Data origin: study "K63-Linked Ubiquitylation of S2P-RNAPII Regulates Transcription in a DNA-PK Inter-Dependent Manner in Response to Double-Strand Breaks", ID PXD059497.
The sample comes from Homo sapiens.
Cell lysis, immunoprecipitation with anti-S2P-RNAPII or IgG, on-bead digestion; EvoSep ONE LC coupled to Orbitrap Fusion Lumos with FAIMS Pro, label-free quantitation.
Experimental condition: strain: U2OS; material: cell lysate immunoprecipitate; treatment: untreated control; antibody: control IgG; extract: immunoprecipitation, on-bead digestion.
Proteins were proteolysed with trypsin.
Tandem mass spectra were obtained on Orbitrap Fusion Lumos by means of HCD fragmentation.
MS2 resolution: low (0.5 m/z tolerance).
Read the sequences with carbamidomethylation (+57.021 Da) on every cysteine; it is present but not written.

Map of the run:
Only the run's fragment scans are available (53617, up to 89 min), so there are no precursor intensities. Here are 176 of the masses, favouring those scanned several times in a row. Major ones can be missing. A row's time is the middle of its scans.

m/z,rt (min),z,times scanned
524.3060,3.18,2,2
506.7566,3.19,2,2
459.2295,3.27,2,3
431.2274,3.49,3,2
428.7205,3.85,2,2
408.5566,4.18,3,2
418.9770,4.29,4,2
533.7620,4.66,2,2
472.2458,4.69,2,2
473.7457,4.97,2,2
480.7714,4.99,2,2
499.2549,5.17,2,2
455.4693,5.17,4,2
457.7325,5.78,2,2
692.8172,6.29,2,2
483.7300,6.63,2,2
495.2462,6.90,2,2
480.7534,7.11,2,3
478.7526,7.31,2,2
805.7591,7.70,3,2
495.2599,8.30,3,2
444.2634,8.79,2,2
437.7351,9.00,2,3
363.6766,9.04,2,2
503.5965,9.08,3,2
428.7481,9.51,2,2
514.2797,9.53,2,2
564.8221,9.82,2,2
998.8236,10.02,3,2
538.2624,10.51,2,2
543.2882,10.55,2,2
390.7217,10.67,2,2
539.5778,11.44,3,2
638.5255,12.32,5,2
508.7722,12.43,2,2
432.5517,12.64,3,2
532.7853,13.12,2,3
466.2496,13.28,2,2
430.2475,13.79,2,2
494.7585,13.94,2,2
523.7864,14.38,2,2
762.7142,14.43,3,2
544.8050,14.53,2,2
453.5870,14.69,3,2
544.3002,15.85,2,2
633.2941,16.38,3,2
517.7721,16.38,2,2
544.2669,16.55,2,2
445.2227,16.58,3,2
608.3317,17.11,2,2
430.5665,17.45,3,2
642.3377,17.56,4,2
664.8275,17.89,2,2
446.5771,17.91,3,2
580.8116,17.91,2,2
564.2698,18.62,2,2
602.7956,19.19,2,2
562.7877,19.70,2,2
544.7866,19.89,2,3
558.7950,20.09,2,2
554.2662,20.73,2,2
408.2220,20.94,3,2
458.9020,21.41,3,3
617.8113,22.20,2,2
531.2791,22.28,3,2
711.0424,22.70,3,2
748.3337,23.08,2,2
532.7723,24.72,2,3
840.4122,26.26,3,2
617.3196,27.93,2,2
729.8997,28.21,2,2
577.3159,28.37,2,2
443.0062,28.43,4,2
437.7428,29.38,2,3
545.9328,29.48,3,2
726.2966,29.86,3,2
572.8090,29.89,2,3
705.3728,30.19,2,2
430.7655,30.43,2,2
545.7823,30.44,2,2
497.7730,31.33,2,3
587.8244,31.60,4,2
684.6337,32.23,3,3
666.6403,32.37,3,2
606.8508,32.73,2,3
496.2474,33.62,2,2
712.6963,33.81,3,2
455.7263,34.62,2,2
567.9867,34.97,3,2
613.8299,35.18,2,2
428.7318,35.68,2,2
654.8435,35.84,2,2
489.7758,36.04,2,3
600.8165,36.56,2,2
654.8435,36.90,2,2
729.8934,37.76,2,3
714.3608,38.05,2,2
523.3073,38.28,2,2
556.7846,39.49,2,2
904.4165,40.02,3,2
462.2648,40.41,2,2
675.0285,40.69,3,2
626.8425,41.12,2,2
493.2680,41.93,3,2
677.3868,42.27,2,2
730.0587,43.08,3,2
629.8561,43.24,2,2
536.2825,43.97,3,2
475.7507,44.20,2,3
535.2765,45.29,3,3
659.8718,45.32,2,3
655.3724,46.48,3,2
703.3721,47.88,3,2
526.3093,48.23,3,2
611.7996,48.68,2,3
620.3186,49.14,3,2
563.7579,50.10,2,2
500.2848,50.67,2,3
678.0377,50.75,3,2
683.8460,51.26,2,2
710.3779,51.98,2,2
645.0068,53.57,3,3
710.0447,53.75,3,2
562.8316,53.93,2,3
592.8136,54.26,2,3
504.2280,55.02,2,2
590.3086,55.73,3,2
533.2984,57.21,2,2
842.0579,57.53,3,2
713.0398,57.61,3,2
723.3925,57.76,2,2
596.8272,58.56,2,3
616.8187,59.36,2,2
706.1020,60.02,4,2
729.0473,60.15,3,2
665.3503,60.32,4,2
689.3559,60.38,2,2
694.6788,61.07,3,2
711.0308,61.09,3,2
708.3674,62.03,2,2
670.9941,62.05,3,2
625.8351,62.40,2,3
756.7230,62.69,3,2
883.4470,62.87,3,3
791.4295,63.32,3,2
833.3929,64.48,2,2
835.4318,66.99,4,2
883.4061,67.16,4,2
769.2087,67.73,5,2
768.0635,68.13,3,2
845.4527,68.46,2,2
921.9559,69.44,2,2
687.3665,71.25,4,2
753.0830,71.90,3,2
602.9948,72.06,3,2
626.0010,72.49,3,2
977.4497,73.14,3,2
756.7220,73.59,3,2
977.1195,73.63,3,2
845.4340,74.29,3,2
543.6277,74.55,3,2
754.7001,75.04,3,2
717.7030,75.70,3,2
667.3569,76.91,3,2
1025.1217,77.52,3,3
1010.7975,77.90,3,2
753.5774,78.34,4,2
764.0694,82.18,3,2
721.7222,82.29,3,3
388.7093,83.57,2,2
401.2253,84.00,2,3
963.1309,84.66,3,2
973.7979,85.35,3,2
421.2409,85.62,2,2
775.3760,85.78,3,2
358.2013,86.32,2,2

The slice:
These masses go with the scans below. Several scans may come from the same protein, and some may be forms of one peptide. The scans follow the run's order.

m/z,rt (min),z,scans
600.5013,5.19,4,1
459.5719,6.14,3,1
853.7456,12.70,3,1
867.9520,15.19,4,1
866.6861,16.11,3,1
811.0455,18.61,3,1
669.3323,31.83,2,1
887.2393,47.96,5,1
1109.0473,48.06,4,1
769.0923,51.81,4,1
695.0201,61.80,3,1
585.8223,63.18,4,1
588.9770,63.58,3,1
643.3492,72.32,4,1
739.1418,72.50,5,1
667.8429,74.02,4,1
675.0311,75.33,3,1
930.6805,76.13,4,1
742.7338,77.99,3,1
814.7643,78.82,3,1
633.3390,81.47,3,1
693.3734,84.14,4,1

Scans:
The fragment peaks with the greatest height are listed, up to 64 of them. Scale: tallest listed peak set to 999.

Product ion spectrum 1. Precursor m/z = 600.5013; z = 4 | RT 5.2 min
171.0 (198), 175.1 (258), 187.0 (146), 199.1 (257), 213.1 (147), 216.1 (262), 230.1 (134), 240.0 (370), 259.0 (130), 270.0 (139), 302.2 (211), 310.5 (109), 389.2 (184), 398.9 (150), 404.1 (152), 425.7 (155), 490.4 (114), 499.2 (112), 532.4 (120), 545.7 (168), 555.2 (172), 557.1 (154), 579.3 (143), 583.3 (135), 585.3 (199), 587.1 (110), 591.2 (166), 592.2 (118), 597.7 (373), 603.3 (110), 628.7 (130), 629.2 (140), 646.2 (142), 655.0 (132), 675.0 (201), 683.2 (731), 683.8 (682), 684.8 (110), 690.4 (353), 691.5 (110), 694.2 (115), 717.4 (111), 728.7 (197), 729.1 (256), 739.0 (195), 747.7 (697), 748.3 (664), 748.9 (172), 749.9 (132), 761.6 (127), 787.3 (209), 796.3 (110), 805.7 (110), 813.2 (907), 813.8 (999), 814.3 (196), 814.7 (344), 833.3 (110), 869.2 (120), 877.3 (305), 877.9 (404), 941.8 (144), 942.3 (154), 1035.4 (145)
Peptide: TNDGEEKMEGNSQETERCER
Assignment confidence: 99%
Protein: snRNA-activating protein complex subunit 1 (SNAPC1, Q16533)
Ion assignments: 175.1 y1; 199.1 b2-NH3; 216.1 b2; 490.4 y7 2+; 499.2 b5-H2O or y12 3+; 597.7 y9 2+; 603.3 b11 2+ or y4-NH3; 629.2 b6-NH3; 655.0 y10 2+; 683.2 y11 2+; 690.4 y17 3+; 747.7 y12 2+; 813.8 y13 2+; 877.3 y14 2+; 942.3 y15 2+; 1035.4 y17 2+

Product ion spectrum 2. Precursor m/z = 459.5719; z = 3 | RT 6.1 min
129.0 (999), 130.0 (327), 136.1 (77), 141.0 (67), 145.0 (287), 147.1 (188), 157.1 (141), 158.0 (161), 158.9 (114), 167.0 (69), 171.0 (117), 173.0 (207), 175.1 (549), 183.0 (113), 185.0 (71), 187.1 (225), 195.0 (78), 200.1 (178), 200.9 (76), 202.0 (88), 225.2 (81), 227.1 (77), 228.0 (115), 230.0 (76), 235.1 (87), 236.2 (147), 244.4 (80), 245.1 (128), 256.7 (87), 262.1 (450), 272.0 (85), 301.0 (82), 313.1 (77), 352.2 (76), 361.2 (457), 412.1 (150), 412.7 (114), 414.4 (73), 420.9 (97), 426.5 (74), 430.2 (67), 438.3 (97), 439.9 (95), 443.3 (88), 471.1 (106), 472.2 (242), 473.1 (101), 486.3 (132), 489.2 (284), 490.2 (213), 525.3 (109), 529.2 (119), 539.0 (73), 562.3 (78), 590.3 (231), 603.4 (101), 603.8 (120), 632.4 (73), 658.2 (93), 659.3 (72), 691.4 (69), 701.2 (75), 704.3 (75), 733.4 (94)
Peptide: TAKIEDETQVSR
Assignment confidence: 99%
Protein: Mediator of RNA polymerase II transcription subunit 22 (MED22, Q15528)
Ion assignments: 145.0 a2; 157.1 y1-H2O; 173.0 b2; 175.1 y1; 245.1 y2-NH3 or y4 2+; 262.1 y2; 361.2 y3; 414.4 b4; 472.2 y4-NH3; 473.1 y4-NH3 iso1; 489.2 y4; 525.3 b5-H2O; 590.3 y5

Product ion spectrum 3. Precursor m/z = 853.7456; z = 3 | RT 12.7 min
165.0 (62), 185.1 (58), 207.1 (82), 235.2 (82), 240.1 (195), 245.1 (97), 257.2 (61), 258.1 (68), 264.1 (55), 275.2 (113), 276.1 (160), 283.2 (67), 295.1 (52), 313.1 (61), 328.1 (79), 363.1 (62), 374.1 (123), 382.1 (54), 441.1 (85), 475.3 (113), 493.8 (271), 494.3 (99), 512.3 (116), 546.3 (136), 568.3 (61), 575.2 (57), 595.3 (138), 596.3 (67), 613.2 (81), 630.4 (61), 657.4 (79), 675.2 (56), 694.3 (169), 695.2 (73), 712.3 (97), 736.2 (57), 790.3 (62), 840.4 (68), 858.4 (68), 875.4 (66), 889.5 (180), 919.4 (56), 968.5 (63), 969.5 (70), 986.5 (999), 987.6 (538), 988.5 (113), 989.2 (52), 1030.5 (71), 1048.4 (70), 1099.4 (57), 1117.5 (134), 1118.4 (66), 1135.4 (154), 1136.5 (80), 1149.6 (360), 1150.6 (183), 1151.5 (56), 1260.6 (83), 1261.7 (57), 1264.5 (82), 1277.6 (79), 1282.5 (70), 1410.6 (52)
Peptide: EKGSSSVDEESFQYPSQQATVKK
Assignment confidence: 99%
Protein: HMG domain-containing protein 4 (HMGXB4, Q9UGU5)
Ion assignments: 240.1 b2-H2O; 245.1 b5 2+; 257.2 y2-H2O; 275.2 y2; 374.1 a4 or y3; 475.3 y4; 493.8 y9 2+; 546.3 y5; 568.3 b11 2+; 575.2 y10 2+; 630.4 y11-H2O 2+; 675.2 b7; 790.3 b8; 889.5 y8; 919.4 b9; 968.5 y9-H2O; 969.5 y9-NH3; 986.5 y9; 987.6 y9 iso1; 1030.5 b10-H2O; 1048.4 b10; 1135.4 b11; 1136.5 b11 iso1; 1149.6 y10; 1150.6 y10 iso1; 1260.6 y11-NH3; 1261.7 y11-NH3 iso1; 1264.5 b12-H2O; 1277.6 y11; 1282.5 b12; 1410.6 b13

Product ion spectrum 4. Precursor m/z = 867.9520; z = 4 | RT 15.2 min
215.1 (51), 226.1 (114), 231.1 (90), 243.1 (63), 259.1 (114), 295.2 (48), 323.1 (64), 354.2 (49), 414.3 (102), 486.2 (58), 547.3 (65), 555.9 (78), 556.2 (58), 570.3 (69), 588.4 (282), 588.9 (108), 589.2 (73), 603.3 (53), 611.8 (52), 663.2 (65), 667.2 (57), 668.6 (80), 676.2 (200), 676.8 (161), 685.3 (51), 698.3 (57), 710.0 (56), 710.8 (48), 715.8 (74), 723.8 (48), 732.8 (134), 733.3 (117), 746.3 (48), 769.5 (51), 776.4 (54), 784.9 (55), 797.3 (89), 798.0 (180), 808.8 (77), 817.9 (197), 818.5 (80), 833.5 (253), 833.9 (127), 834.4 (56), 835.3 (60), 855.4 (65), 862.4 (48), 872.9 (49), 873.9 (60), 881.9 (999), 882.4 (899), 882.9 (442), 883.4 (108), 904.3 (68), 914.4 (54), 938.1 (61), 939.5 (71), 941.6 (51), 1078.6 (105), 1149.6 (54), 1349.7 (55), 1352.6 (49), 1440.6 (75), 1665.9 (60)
Peptide: LKHQKEAEEEELEIPPQYQAGGSGIHRPVAK
Assignment confidence: 99%
Protein: RRP12-like protein (RRP12, Q5JTH9)
Ion assignments: 354.2 y6 2+; 414.3 y4; 547.3 b9 2+; 570.3 y5; 588.4 y17 3+; 611.8 b10 2+; 676.2 b11 2+; 732.8 b12 2+; 746.3 b6-H2O; 784.9 y15 2+; 797.3 b13 2+; 818.5 b7-NH3; 833.5 y16 2+; 835.3 b7; 881.9 y17 2+; 1078.6 y11; 1149.6 y12; 1440.6 y14; 1665.9 y16

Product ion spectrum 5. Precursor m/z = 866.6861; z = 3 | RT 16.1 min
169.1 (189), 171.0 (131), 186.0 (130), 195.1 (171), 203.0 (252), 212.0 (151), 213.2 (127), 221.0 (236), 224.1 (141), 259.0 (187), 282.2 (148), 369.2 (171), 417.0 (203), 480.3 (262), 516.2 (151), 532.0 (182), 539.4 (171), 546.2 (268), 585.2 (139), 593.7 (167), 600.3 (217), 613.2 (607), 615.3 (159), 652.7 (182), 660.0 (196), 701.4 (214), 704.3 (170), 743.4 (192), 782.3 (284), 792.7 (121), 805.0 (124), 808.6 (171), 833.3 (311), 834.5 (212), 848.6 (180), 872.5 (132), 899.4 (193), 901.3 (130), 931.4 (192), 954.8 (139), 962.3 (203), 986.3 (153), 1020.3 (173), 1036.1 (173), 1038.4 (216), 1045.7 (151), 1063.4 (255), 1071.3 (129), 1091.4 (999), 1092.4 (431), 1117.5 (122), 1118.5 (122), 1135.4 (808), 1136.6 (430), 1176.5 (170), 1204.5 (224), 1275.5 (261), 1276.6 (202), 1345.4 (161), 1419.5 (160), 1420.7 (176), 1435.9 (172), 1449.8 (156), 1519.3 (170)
Peptide: RSEDSEEEELASTPPSSEDSASGSD
Assignment confidence: 90%
Protein: FACT complex subunit SSRP1 (SSRP1, Q08945)
Ion assignments: 203.0 y2-H2O; 221.0 y2; 546.2 b9 2+; 704.3 b6; 833.3 b7; 834.5 b7 iso1; 962.3 b8; 1038.4 y11 or b19 2+; 1063.4 a9; 1091.4 b9; 1092.4 b9 iso1; 1117.5 b21 2+; 1135.4 y12; 1136.6 y12 iso1; 1176.5 a10; 1204.5 b10; 1275.5 b11; 1276.6 b11 iso1

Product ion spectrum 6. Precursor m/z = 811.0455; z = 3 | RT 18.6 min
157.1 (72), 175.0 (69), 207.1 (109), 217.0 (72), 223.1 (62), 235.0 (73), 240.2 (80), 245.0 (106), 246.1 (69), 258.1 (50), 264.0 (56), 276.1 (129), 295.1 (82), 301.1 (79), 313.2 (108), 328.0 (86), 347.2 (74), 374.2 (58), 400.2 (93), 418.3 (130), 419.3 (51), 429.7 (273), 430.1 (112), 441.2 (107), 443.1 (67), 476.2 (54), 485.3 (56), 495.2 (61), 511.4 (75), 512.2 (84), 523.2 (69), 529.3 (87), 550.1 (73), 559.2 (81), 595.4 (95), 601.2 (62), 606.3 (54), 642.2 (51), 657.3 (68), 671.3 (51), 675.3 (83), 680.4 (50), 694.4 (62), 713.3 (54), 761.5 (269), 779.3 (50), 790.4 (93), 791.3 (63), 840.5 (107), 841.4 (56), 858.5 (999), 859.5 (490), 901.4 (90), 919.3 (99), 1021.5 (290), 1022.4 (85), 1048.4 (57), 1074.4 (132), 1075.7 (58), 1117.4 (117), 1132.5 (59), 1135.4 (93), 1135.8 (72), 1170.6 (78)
Relative to scan 3, this peptide measures about 128.10 Da lighter. The peaks in common include that scan's b5 2+, b7, b8, b9, b10 and b11. Moved by the same mass, divided by the ion's charge: scan 3's y4 to 347.2 (y3 here), y5 to 418.3 (y4 here), y8 to 761.5 (y7 here), y9 to 858.5 (y8 here), y9 2+ to 429.7 (y8 2+ here).
Peptide: EKGSSSVDEESFQYPSQQATVK
Assignment confidence: 99%
Protein: HMG domain-containing protein 4 (HMGXB4, Q9UGU5)
Ion assignments: 240.2 b2-H2O; 245.0 b5 2+; 258.1 b2; 347.2 y3; 374.2 a4; 418.3 y4; 419.3 y4 iso1; 429.7 y8 2+; 511.4 y9 2+; 529.3 y5-NH3; 559.2 b6-NH3 or b11-H2O 2+; 675.3 b7; 761.5 y7; 790.4 b8; 840.5 y8-H2O; 841.4 y8-H2O iso1; 858.5 y8; 859.5 y8 iso1; 901.4 b9-H2O; 919.3 b9; 1021.5 y9; 1022.4 y9 iso1; 1048.4 b10; 1117.4 b11-H2O; 1135.4 b11

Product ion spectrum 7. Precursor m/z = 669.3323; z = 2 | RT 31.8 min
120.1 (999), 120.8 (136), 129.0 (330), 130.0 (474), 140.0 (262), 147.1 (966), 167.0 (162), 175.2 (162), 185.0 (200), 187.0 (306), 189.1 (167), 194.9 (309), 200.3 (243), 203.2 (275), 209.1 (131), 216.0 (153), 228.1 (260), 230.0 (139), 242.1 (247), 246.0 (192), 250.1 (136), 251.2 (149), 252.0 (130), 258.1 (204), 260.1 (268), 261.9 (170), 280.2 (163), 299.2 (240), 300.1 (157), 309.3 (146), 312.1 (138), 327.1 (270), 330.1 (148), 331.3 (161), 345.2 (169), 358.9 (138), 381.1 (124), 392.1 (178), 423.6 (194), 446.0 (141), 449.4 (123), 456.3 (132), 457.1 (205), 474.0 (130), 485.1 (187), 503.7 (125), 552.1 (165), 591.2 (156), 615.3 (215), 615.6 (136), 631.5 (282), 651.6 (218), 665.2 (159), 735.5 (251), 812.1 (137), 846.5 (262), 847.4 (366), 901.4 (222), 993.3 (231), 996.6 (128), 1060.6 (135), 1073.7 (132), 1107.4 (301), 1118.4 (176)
Peptide: ETGGFSQEELLK
Assignment confidence: 98%
Protein: Ribosomal RNA processing protein 1 homolog B (RRP1B, Q14684)
Ion assignments: 120.1 F immonium; 129.0 y1-H2O; 130.0 y1-NH3; 147.1 y1; 203.2 a2; 242.1 y2-H2O; 260.1 y2 or a3; 327.1 b4-H2O; 345.2 b4; 423.6 y7 2+; 474.0 b5-H2O; 631.5 y5; 846.5 y7; 993.3 y8; 1107.4 y10

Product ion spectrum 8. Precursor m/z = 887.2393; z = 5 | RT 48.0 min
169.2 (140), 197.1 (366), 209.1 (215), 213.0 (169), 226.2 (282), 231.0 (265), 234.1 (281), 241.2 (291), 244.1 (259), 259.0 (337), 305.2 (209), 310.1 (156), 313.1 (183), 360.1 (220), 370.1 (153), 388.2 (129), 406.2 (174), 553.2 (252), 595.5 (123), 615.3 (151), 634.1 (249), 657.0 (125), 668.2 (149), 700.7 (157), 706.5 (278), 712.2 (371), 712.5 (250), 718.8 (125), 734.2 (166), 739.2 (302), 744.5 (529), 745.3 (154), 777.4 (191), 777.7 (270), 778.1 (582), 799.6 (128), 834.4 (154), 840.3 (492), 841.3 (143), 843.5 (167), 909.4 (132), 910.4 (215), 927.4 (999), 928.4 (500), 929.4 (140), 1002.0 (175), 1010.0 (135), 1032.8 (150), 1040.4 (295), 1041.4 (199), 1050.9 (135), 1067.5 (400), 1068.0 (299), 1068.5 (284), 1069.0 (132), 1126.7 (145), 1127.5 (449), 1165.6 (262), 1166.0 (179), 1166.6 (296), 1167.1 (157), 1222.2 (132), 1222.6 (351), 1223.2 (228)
Peptide: NKGNVQNIHKEDKPLSLSMPVITEEEENESLSGTEFTASK with an M+2 precursor
Assignment confidence: 85%
Protein: snRNA-activating protein complex subunit 1 (SNAPC1, Q16533)
Ion assignments: 234.1 y2; 305.2 y3; 388.2 y4-H2O; 406.2 y4; 553.2 y5; 840.3 y8; 841.3 y8 iso1; 910.4 y9-NH3; 927.4 y9; 928.4 y9 iso1; 1002.0 b18 2+; 1040.4 y10; 1041.4 y10 iso1; 1050.9 y19 2+ or y29-H2O 3+; 1067.5 b19 2+; 1127.5 y11; 1165.6 b21 2+; 1222.6 b22 2+

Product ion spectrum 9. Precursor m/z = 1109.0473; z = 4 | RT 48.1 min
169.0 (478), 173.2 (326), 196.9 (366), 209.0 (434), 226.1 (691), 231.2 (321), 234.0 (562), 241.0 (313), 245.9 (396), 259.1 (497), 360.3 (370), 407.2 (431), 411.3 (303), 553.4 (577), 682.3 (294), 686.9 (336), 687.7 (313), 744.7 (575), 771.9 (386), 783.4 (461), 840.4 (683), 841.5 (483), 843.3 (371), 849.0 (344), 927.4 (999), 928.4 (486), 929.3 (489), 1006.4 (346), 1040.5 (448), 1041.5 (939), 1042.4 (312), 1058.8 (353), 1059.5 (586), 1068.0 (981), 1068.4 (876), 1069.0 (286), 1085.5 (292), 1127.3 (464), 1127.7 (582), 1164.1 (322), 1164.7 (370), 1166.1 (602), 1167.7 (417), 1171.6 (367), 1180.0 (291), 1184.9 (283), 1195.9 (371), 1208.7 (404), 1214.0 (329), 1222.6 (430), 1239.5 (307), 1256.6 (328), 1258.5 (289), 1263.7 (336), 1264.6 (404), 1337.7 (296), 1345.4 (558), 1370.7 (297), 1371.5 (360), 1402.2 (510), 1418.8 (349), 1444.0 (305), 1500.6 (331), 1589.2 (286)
Peptide: NKGNVQN[+0.9840]IHKEDKPLSLSMPVITEEEENESLSGTEFTASK with an M+2 precursor
Assignment confidence: 40%
Other contenders: NKGN[+0.9840]VQNIHKEDKPLSLSMPVITEEEENESLSGTEFTASK with an M+2 precursor, 35%; NKGNVQ[+0.9840]NIHKEDKPLSLSMPVITEEEENESLSGTEFTASK with an M+2 precursor, 10%
Protein: snRNA-activating protein complex subunit 1 (SNAPC1, Q16533)
Ion assignments for the first candidate: 234.0 y2; 553.4 y5; 682.3 y6; 783.4 y7; 840.4 y8; 927.4 y9; 928.4 y9 iso1; 1006.4 b9; 1040.5 y10; 1068.0 b19 2+; 1127.7 y11; 1166.1 b21 2+; 1222.6 b22 2+; 1256.6 y12; 1258.5 y23 2+ or y34-H2O 3+; 1263.7 b11; 1337.7 b24 2+; 1370.7 y13; 1402.2 b25 2+

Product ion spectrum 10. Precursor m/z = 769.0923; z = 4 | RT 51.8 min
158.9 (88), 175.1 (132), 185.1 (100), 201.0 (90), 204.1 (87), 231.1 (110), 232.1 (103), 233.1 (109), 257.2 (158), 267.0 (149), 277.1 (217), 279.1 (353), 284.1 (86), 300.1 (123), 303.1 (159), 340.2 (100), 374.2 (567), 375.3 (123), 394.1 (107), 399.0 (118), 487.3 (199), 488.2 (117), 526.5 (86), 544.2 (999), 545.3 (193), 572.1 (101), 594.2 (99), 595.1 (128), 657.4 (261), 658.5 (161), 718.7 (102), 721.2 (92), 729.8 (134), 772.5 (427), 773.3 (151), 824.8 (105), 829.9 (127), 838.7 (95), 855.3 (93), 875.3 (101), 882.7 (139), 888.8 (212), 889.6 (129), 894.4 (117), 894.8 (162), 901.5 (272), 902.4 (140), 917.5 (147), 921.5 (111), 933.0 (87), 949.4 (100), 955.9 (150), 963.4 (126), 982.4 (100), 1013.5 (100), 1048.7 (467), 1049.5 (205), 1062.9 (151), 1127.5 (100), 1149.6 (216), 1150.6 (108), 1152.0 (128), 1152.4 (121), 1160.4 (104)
Peptide: [+42.0106]-AYDDSVKKEDCFDGDHTFEDIGLAAGR
Assignment confidence: 99%
Protein: HMG domain-containing protein 4 (HMGXB4, Q9UGU5)
Ion assignments: 175.1 y1; 232.1 y2; 277.1 b2; 303.1 y3; 374.2 y4; 375.3 y4 iso1; 487.3 y5; 544.2 y6; 545.3 y6 iso1; 594.2 b5; 657.4 y7; 729.8 y14 2+; 772.5 y8; 773.3 y8 iso1; 894.4 b15 2+; 901.5 y9; 902.4 y9 iso1; 949.4 b8; 1013.5 b17 2+; 1048.7 y10; 1062.9 y19 2+; 1127.5 y20 2+; 1149.6 y11; 1150.6 y11 iso1

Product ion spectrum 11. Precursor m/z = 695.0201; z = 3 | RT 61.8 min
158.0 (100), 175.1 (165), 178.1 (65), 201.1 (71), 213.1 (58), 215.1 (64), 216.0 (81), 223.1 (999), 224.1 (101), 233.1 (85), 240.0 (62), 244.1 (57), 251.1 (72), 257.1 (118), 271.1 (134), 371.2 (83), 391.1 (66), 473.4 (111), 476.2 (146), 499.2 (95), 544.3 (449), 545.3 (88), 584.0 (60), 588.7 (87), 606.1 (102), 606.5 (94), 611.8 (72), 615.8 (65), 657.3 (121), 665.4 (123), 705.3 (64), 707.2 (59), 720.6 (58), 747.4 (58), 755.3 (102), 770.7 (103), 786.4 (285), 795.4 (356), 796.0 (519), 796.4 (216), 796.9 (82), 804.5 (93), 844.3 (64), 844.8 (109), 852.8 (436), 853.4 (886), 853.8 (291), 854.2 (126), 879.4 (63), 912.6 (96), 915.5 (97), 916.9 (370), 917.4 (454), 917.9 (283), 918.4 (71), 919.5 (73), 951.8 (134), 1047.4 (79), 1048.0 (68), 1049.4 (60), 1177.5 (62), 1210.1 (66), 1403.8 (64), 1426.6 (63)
Peptide: SYKDFLREEEEIAAQVR
Assignment confidence: 99%
Protein: HMG domain-containing protein 4 (HMGXB4, Q9UGU5)
Ion assignments: 158.0 y1-NH3; 175.1 y1; 223.1 a2; 233.1 b2-H2O; 251.1 b2; 257.1 y2-NH3; 473.4 y4; 544.3 y5; 545.3 y5 iso1; 611.8 y15 3+; 657.3 y6; 665.4 y11 2+; 770.7 b12 2+; 786.4 y7; 795.4 y13 2+; 853.4 y14 2+; 915.5 y8; 917.4 y15 2+; 1426.6 b11

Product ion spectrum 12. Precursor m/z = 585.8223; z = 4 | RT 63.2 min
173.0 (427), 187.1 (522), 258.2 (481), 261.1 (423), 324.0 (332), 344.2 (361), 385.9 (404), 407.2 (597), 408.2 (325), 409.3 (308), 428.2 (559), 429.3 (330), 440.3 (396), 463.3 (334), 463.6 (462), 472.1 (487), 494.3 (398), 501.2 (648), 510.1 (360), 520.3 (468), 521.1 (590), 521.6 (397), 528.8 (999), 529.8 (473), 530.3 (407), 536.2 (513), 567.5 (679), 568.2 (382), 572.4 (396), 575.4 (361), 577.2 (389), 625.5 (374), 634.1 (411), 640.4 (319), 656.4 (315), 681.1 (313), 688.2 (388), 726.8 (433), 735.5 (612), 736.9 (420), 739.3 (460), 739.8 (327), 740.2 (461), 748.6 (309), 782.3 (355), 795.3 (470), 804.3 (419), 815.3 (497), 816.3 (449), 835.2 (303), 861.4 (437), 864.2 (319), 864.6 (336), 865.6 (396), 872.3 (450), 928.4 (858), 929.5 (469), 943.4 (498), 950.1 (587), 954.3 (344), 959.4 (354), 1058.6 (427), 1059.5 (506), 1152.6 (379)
Peptide: KSARDEQGALLLGHELQSFLK
Assignment confidence: 99%
Protein: HMG domain-containing protein 4 (HMGXB4, Q9UGU5)
Ion assignments: 344.2 b6 2+; 407.2 y3; 472.1 b9 2+; 494.3 y4; 528.8 b10 2+; 739.3 b14 2+; 815.3 b7; 872.3 b8; 943.4 b9; 1058.6 y9

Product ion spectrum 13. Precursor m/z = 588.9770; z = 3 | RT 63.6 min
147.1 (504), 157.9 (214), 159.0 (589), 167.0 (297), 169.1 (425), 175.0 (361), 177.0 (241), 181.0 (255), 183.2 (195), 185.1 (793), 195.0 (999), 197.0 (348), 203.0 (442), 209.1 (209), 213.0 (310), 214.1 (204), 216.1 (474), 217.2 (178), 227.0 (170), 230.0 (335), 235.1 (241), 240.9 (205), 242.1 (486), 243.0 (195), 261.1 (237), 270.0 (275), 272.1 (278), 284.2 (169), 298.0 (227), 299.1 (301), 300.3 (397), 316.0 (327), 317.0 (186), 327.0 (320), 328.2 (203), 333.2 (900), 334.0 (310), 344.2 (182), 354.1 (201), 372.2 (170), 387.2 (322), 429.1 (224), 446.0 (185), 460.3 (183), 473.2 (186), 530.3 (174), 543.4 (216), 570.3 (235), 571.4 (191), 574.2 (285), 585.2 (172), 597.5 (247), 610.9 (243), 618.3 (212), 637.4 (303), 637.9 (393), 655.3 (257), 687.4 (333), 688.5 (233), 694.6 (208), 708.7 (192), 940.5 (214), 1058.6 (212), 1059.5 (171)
Peptide: ETGGFSQEELLKIWK
Assignment confidence: 99%
Protein: Ribosomal RNA processing protein 1 homolog B (RRP1B, Q14684)
Ion assignments: 147.1 y1; 159.0 W immonium; 203.0 a2; 213.0 b2-H2O; 270.0 b3-H2O; 333.2 y2; 344.2 y5 2+; 354.1 b7 2+; 429.1 y3-NH3; 446.0 y3; 530.3 y8 2+; 574.2 y4; 637.9 y10 2+; 687.4 y5; 1058.6 y8; 1059.5 y8 iso1

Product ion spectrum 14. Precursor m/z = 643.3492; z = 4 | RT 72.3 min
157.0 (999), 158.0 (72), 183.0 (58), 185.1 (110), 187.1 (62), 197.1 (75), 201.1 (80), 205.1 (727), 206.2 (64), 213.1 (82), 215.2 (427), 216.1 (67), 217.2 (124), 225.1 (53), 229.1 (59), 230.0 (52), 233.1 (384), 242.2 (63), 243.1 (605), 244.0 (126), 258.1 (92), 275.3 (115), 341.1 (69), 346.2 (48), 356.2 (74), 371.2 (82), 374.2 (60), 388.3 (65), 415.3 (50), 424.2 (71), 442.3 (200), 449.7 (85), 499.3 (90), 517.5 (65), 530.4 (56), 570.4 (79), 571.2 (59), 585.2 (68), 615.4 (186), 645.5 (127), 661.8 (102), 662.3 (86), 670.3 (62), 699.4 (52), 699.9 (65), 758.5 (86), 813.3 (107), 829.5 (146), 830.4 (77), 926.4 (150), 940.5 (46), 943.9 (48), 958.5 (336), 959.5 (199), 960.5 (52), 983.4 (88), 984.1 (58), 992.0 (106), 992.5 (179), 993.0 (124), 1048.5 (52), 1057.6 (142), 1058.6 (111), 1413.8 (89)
Peptide: TMLELPDQTKENLVEALQELKK
Assignment confidence: 99%
Protein: Transcription elongation factor A N-terminal and central domain-containing protein 2 (TCEANC2, Q96MN5)
Ion assignments: 205.1 a2; 215.2 b2-H2O; 233.1 b2; 258.1 y2-NH3; 275.3 y2; 346.2 b3; 388.3 y3; 415.3 y7 2+; 499.3 y4-H2O; 517.5 y4; 645.5 y5; 661.8 y17 3+; 758.5 y6; 829.5 y7; 830.4 y7 iso1; 940.5 y8-H2O; 958.5 y8; 959.5 y8 iso1; 992.5 y17 2+; 1048.5 y18 2+; 1057.6 y9; 1058.6 y9 iso1; 1413.8 y12

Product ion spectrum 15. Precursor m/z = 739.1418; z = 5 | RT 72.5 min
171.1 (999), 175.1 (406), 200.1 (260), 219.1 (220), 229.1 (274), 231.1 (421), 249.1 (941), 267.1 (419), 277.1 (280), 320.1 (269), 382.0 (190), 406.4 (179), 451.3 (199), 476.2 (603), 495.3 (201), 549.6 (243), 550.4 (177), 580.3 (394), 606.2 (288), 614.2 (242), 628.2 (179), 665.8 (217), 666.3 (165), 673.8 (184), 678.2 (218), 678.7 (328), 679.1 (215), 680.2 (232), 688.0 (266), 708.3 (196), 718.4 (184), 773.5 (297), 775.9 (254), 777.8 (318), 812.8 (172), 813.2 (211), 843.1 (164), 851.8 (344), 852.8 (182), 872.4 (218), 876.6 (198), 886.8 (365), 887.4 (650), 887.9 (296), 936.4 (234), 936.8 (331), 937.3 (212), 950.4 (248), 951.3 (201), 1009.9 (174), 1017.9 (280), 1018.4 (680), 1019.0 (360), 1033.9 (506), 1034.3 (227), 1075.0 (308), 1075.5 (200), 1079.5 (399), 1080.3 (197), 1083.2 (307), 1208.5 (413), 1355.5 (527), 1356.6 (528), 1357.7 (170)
Peptide: AVEFFGDEHMDEHLYVAFAKFEENQKEFER
Assignment confidence: 99%
Protein: Crooked neck-like protein 1 (CRNKL1, Q9BZJ0)
Ion assignments: 171.1 b2; 175.1 y1; 451.3 y3; 580.3 y4; 678.2 y10 2+; 708.3 y5; 777.8 y12 2+; 887.4 y21 3+ or y14 2+; 936.8 y15 2+; 950.4 y7; 1018.4 y16 2+; 1075.0 y17 2+; 1079.5 y8; 1080.3 y8 iso1; 1208.5 y9; 1355.5 y10; 1356.6 y10 iso1

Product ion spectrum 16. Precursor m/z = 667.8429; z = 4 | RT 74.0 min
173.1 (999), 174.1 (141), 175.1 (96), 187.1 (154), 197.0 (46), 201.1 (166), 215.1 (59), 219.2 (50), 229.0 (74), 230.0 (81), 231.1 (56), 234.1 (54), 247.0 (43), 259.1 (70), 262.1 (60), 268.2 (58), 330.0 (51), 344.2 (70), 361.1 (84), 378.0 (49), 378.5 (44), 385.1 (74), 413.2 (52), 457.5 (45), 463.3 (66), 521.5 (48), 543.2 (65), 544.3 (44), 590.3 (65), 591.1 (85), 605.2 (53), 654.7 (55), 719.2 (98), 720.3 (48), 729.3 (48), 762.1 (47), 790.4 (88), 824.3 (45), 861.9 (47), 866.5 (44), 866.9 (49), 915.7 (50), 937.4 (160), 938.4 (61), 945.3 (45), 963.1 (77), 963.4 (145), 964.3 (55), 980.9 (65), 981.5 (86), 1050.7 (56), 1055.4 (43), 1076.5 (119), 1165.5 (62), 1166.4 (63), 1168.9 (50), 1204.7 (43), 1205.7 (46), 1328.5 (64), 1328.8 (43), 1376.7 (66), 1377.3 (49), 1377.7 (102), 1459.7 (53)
Against scan 2, the neutral mass is about 1291.65 Da heavier. Shared peaks include scan 2's y1, y2, y3 and y5.
Peptide: SIMDNFTEIIKTAKIEDETQVSR
Assignment confidence: 99%
Protein: Mediator of RNA polymerase II transcription subunit 22 (MED22, Q15528)
Ion assignments: 173.1 a2; 175.1 y1; 201.1 b2; 262.1 y2; 344.2 y3-NH3; 361.1 y3; 543.2 b5-H2O; 590.3 y5; 719.2 y6; 720.3 y6 iso1; 945.3 y8-H2O; 963.4 y8; 964.3 y8 iso1; 981.5 y17 2+; 1076.5 y9; 1376.7 y12

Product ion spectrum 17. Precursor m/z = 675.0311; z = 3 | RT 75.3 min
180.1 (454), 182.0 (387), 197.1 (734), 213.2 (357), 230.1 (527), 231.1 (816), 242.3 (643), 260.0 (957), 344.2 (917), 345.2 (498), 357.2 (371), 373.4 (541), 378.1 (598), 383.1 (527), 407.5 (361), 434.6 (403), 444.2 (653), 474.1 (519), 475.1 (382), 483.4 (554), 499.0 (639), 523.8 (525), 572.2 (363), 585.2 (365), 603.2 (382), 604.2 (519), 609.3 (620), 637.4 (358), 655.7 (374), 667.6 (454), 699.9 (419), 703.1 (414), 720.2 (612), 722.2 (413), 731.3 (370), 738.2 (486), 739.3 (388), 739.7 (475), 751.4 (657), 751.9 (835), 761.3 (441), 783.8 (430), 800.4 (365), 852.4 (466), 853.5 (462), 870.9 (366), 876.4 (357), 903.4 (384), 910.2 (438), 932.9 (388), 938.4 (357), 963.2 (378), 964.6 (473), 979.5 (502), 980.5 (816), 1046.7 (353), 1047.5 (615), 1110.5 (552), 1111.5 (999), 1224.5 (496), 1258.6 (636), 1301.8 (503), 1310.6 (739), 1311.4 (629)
Peptide: LKDDIKSIMDNFTEIIK
Assignment confidence: 99%
Protein: Mediator of RNA polymerase II transcription subunit 22 (MED22, Q15528)
Ion assignments: 242.3 b2 or y2-H2O; 260.0 y2; 357.2 b3; 373.4 y3; 585.2 b5; 603.2 y5; 637.4 b11 2+ or y16 3+; 655.7 y11 2+; 720.2 y12 2+; 761.3 b13 2+; 800.4 b7; 979.5 y8; 1110.5 y9; 1310.6 y11

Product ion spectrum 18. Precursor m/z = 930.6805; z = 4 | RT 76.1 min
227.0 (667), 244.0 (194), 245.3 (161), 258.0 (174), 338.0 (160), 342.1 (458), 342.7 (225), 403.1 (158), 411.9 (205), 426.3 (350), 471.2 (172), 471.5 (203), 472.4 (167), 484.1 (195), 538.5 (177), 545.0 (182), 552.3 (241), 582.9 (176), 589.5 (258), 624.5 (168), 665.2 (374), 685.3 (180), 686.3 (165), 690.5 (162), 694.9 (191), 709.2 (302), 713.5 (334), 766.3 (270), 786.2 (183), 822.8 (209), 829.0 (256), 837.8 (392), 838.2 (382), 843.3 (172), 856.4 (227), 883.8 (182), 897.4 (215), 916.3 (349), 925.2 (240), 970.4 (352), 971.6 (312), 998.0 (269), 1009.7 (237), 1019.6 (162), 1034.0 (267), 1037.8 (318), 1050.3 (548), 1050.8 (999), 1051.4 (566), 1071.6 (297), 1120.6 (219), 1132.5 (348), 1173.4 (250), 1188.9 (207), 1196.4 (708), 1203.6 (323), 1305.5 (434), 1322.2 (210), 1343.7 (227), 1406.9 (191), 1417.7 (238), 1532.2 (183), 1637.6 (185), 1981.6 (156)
Peptide: RKVQTDDGSDAGWEEYFDYIFPEDAANQPNLK with an M+1 precursor
Assignment confidence: 85%
Other contenders: RKVQ[+0.9840]TDDGSDAGWEEYFDYIFPEDAANQPNLK, 5%
A deamidated peptide is hard to tell from a heavier isotope of the unmodified one.
Protein: Crooked neck-like protein 1 (CRNKL1, Q9BZJ0)
Ion assignments for the first candidate: 471.2 y4; 709.2 b13 2+; 713.5 y6; 766.3 y7-H2O; 837.8 b15 2+; 843.3 b7; 970.4 y9; 1050.8 b18 2+; 1173.4 b11; 1188.9 b20 2+; 1196.4 y11; 1343.7 y12

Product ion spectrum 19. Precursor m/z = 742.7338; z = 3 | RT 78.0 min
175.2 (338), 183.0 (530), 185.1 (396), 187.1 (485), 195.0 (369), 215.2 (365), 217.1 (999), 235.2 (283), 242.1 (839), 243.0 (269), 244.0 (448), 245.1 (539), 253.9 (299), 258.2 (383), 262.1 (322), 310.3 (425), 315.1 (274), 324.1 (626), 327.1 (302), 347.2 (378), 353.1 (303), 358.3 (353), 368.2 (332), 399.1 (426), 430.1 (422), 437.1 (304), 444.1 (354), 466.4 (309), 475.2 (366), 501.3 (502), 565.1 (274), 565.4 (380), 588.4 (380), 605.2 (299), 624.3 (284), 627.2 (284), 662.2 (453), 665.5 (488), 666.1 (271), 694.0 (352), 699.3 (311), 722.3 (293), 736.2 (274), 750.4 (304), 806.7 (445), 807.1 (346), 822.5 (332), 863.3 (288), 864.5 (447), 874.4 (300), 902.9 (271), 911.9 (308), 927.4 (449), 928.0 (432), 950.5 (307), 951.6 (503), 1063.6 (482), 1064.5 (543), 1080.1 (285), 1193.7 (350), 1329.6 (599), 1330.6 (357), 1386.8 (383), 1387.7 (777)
Peptide: DEQGALLLGHELQSFLKTAR
Assignment confidence: 99%
Protein: HMG domain-containing protein 4 (HMGXB4, Q9UGU5)
Ion assignments: 175.2 y1; 217.1 a2; 245.1 b2; 347.2 y3; 430.1 b4; 444.1 y11 3+; 475.2 y4; 588.4 y5; 665.5 y11 2+; 694.0 y12 2+; 750.4 y13 2+; 807.1 y14 2+; 822.5 y7; 863.3 y15 2+; 927.4 y17 2+; 950.5 y8; 1063.6 y9; 1329.6 y11; 1330.6 y11 iso1; 1386.8 y12

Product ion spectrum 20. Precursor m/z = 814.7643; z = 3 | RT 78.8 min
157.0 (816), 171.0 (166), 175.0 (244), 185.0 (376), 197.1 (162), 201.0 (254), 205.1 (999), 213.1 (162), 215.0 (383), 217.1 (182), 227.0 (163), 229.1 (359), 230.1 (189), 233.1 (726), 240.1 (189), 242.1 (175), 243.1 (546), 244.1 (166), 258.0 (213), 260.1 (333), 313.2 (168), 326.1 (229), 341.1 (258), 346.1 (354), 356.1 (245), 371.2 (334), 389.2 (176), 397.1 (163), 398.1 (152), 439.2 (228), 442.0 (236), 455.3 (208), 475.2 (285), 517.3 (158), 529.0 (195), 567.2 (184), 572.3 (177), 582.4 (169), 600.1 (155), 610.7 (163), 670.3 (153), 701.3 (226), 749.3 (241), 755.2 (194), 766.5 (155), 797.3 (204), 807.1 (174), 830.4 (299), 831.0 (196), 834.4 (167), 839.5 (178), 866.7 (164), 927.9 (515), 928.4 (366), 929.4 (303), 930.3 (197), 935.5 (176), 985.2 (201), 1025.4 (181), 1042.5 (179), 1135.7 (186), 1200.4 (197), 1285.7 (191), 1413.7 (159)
Against scan 14, this peptide measures about 128.10 Da lighter. Recurring here: that scan's b2 and b3. Shifted by that mass: that scan's y3 to 260.1 (y2 here), y4 to 389.2 (y3 here), y5 to 517.3 (y4 here), y7 to 701.3 (y6 here), y8 to 830.4 (y7 here).
Peptide: TMLELPDQTKENLVEALQELK
Assignment confidence: 99%
Protein: Transcription elongation factor A N-terminal and central domain-containing protein 2 (TCEANC2, Q96MN5)
Ion assignments: 205.1 a2; 215.0 b2-H2O; 233.1 b2; 242.1 y2-H2O; 243.1 y2-NH3; 260.1 y2; 346.1 b3; 371.2 y3-H2O; 389.2 y3; 475.2 b4; 517.3 y4; 701.3 y6; 807.1 b14 2+; 830.4 y7; 927.9 y16 2+; 928.4 b8; 1042.5 y9; 1285.7 y11; 1413.7 y12

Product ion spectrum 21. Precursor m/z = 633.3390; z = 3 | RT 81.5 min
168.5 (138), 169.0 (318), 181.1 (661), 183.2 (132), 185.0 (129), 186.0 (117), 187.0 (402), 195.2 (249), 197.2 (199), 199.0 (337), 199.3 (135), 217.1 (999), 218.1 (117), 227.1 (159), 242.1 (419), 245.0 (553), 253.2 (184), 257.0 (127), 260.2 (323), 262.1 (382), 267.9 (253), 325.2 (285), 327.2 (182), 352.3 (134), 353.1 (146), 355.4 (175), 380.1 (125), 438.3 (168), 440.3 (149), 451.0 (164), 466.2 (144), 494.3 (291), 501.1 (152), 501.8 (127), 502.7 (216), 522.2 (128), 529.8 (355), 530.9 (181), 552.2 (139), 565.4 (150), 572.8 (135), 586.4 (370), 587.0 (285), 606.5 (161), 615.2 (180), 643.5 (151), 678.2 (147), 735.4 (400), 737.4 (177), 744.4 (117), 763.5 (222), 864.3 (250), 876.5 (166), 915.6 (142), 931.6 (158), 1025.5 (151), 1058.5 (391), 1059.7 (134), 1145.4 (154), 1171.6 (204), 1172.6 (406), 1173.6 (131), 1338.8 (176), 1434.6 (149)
Compared with scan 19, this peptide measures about 328.18 Da lighter. Recurring here: scan 19's b2. Moved by the same mass, divided by the ion's charge: scan 19's y5 to 260.2 (y2 here), y7 to 494.3 (y4 here), y9 to 735.4 (y6 here), y12 to 1058.5 (y9 here), y12 2+ to 529.8 (y9 2+ here).
Peptide: DEQGALLLGHELQSFLK
Assignment confidence: 99%
Protein: HMG domain-containing protein 4 (HMGXB4, Q9UGU5)
Ion assignments: 187.0 b3 2+; 217.1 a2; 227.1 b2-H2O; 242.1 y2-H2O; 245.0 b2; 260.2 y2; 440.3 b9-H2O 2+; 494.3 y4; 501.1 b5; 529.8 y9 2+; 552.2 y15 3+; 586.4 y10 2+; 735.4 y6; 737.4 b14-H2O 2+; 763.5 y14 2+; 876.5 b16 2+; 1058.5 y9; 1059.7 y9 iso1; 1171.6 y10

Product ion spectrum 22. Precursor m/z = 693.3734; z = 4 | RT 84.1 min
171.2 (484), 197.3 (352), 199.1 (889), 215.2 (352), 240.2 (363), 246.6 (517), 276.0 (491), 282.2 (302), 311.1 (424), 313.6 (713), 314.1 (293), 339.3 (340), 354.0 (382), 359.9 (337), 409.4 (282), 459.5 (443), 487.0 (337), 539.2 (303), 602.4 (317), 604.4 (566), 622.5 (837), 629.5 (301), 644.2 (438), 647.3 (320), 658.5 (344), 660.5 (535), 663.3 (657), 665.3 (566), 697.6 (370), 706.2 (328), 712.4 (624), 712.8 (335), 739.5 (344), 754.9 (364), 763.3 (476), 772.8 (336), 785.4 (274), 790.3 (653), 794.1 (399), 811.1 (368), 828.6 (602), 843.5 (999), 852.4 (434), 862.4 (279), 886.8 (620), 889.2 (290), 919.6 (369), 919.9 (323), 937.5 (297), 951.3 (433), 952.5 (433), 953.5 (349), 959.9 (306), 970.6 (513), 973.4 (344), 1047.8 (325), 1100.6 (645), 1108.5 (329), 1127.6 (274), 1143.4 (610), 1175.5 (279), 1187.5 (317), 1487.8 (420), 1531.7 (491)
Peptide: LIQESPTVELKDKLECELEALVGR with an M+1 precursor
Assignment confidence: 60%
Protein: Centrosomal protein of 57 kDa (CEP57, Q86XR8), if the peptide is right
Ion assignments: 199.1 a2; 314.1 y3-NH3; 644.2 y6; 862.4 b15 2+; 1100.6 y19 2+; 1143.4 y20 2+; 1175.5 y10; 1531.7 y13

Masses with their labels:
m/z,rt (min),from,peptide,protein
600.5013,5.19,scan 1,TNDGEEKMEGNSQETERCER,SNAPC1
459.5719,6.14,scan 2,TAKIEDETQVSR,MED22
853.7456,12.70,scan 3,EKGSSSVDEESFQYPSQQATVKK,HMGXB4
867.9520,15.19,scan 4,LKHQKEAEEEELEIPPQYQAGGSGIHRPVAK,RRP12
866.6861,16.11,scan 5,RSEDSEEEELASTPPSSEDSASGSD,SSRP1
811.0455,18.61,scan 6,EKGSSSVDEESFQYPSQQATVK,HMGXB4
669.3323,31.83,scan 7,ETGGFSQEELLK,RRP1B
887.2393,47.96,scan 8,NKGNVQNIHKEDKPLSLSMPVITEEEENESLSGTEFTASK with an M+2 precursor,SNAPC1
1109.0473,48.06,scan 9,NKGNVQN[+0.9840]IHKEDKPLSLSMPVITEEEENESLSGTEFTASK with an M+2 precursor (uncertain),SNAPC1
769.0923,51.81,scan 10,[+42.0106]-AYDDSVKKEDCFDGDHTFEDIGLAAGR,HMGXB4
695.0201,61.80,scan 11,SYKDFLREEEEIAAQVR,HMGXB4
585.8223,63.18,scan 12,KSARDEQGALLLGHELQSFLK,HMGXB4
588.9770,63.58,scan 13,ETGGFSQEELLKIWK,RRP1B
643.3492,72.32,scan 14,TMLELPDQTKENLVEALQELKK,TCEANC2
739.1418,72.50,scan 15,AVEFFGDEHMDEHLYVAFAKFEENQKEFER,CRNKL1
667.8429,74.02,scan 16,SIMDNFTEIIKTAKIEDETQVSR,MED22
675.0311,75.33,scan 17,LKDDIKSIMDNFTEIIK,MED22
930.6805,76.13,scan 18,RKVQTDDGSDAGWEEYFDYIFPEDAANQPNLK with an M+1 precursor,CRNKL1
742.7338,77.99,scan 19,DEQGALLLGHELQSFLKTAR,HMGXB4
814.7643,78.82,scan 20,TMLELPDQTKENLVEALQELK,TCEANC2
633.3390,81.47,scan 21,DEQGALLLGHELQSFLK,HMGXB4
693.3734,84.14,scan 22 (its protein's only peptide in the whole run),LIQESPTVELKDKLECELEALVGR with an M+1 precursor (uncertain),"CEP57, if the peptide is right (rests on one peptide)"

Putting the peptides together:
- Scans 1, 8 and 9: 2 peptides of snRNA-activating protein complex subunit 1 (SNAPC1, Q16533). These scans cover residues 239-258 and 324-363 of its 368 residues.
- Scans 2, 16 and 17: 3 peptides of Mediator of RNA polymerase II transcription subunit 22 (MED22, Q15528). These scans cover residues 22-50 of its 200 residues.
- Scans 3, 6, 10, 11, 12, 19 and 21: 7 peptides of HMG domain-containing protein 4 (HMGXB4, Q9UGU5). These scans cover residues 2-28, 36-52, 200-222 and 226-249 of its 601 residues.
- Scans 7 and 13: 2 peptides of Ribosomal RNA processing protein 1 homolog B (RRP1B, Q14684). These scans cover residues 42-56 of its 758 residues.
- Scans 14 and 20: 2 peptides of Transcription elongation factor A N-terminal and central domain-containing protein 2 (TCEANC2, Q96MN5). These scans cover residues 47-68 of its 208 residues.
- Scans 15 and 18: 2 peptides of Crooked neck-like protein 1 (CRNKL1, Q9BZJ0). These scans cover residues 402-431 and 786-817 of its 848 residues.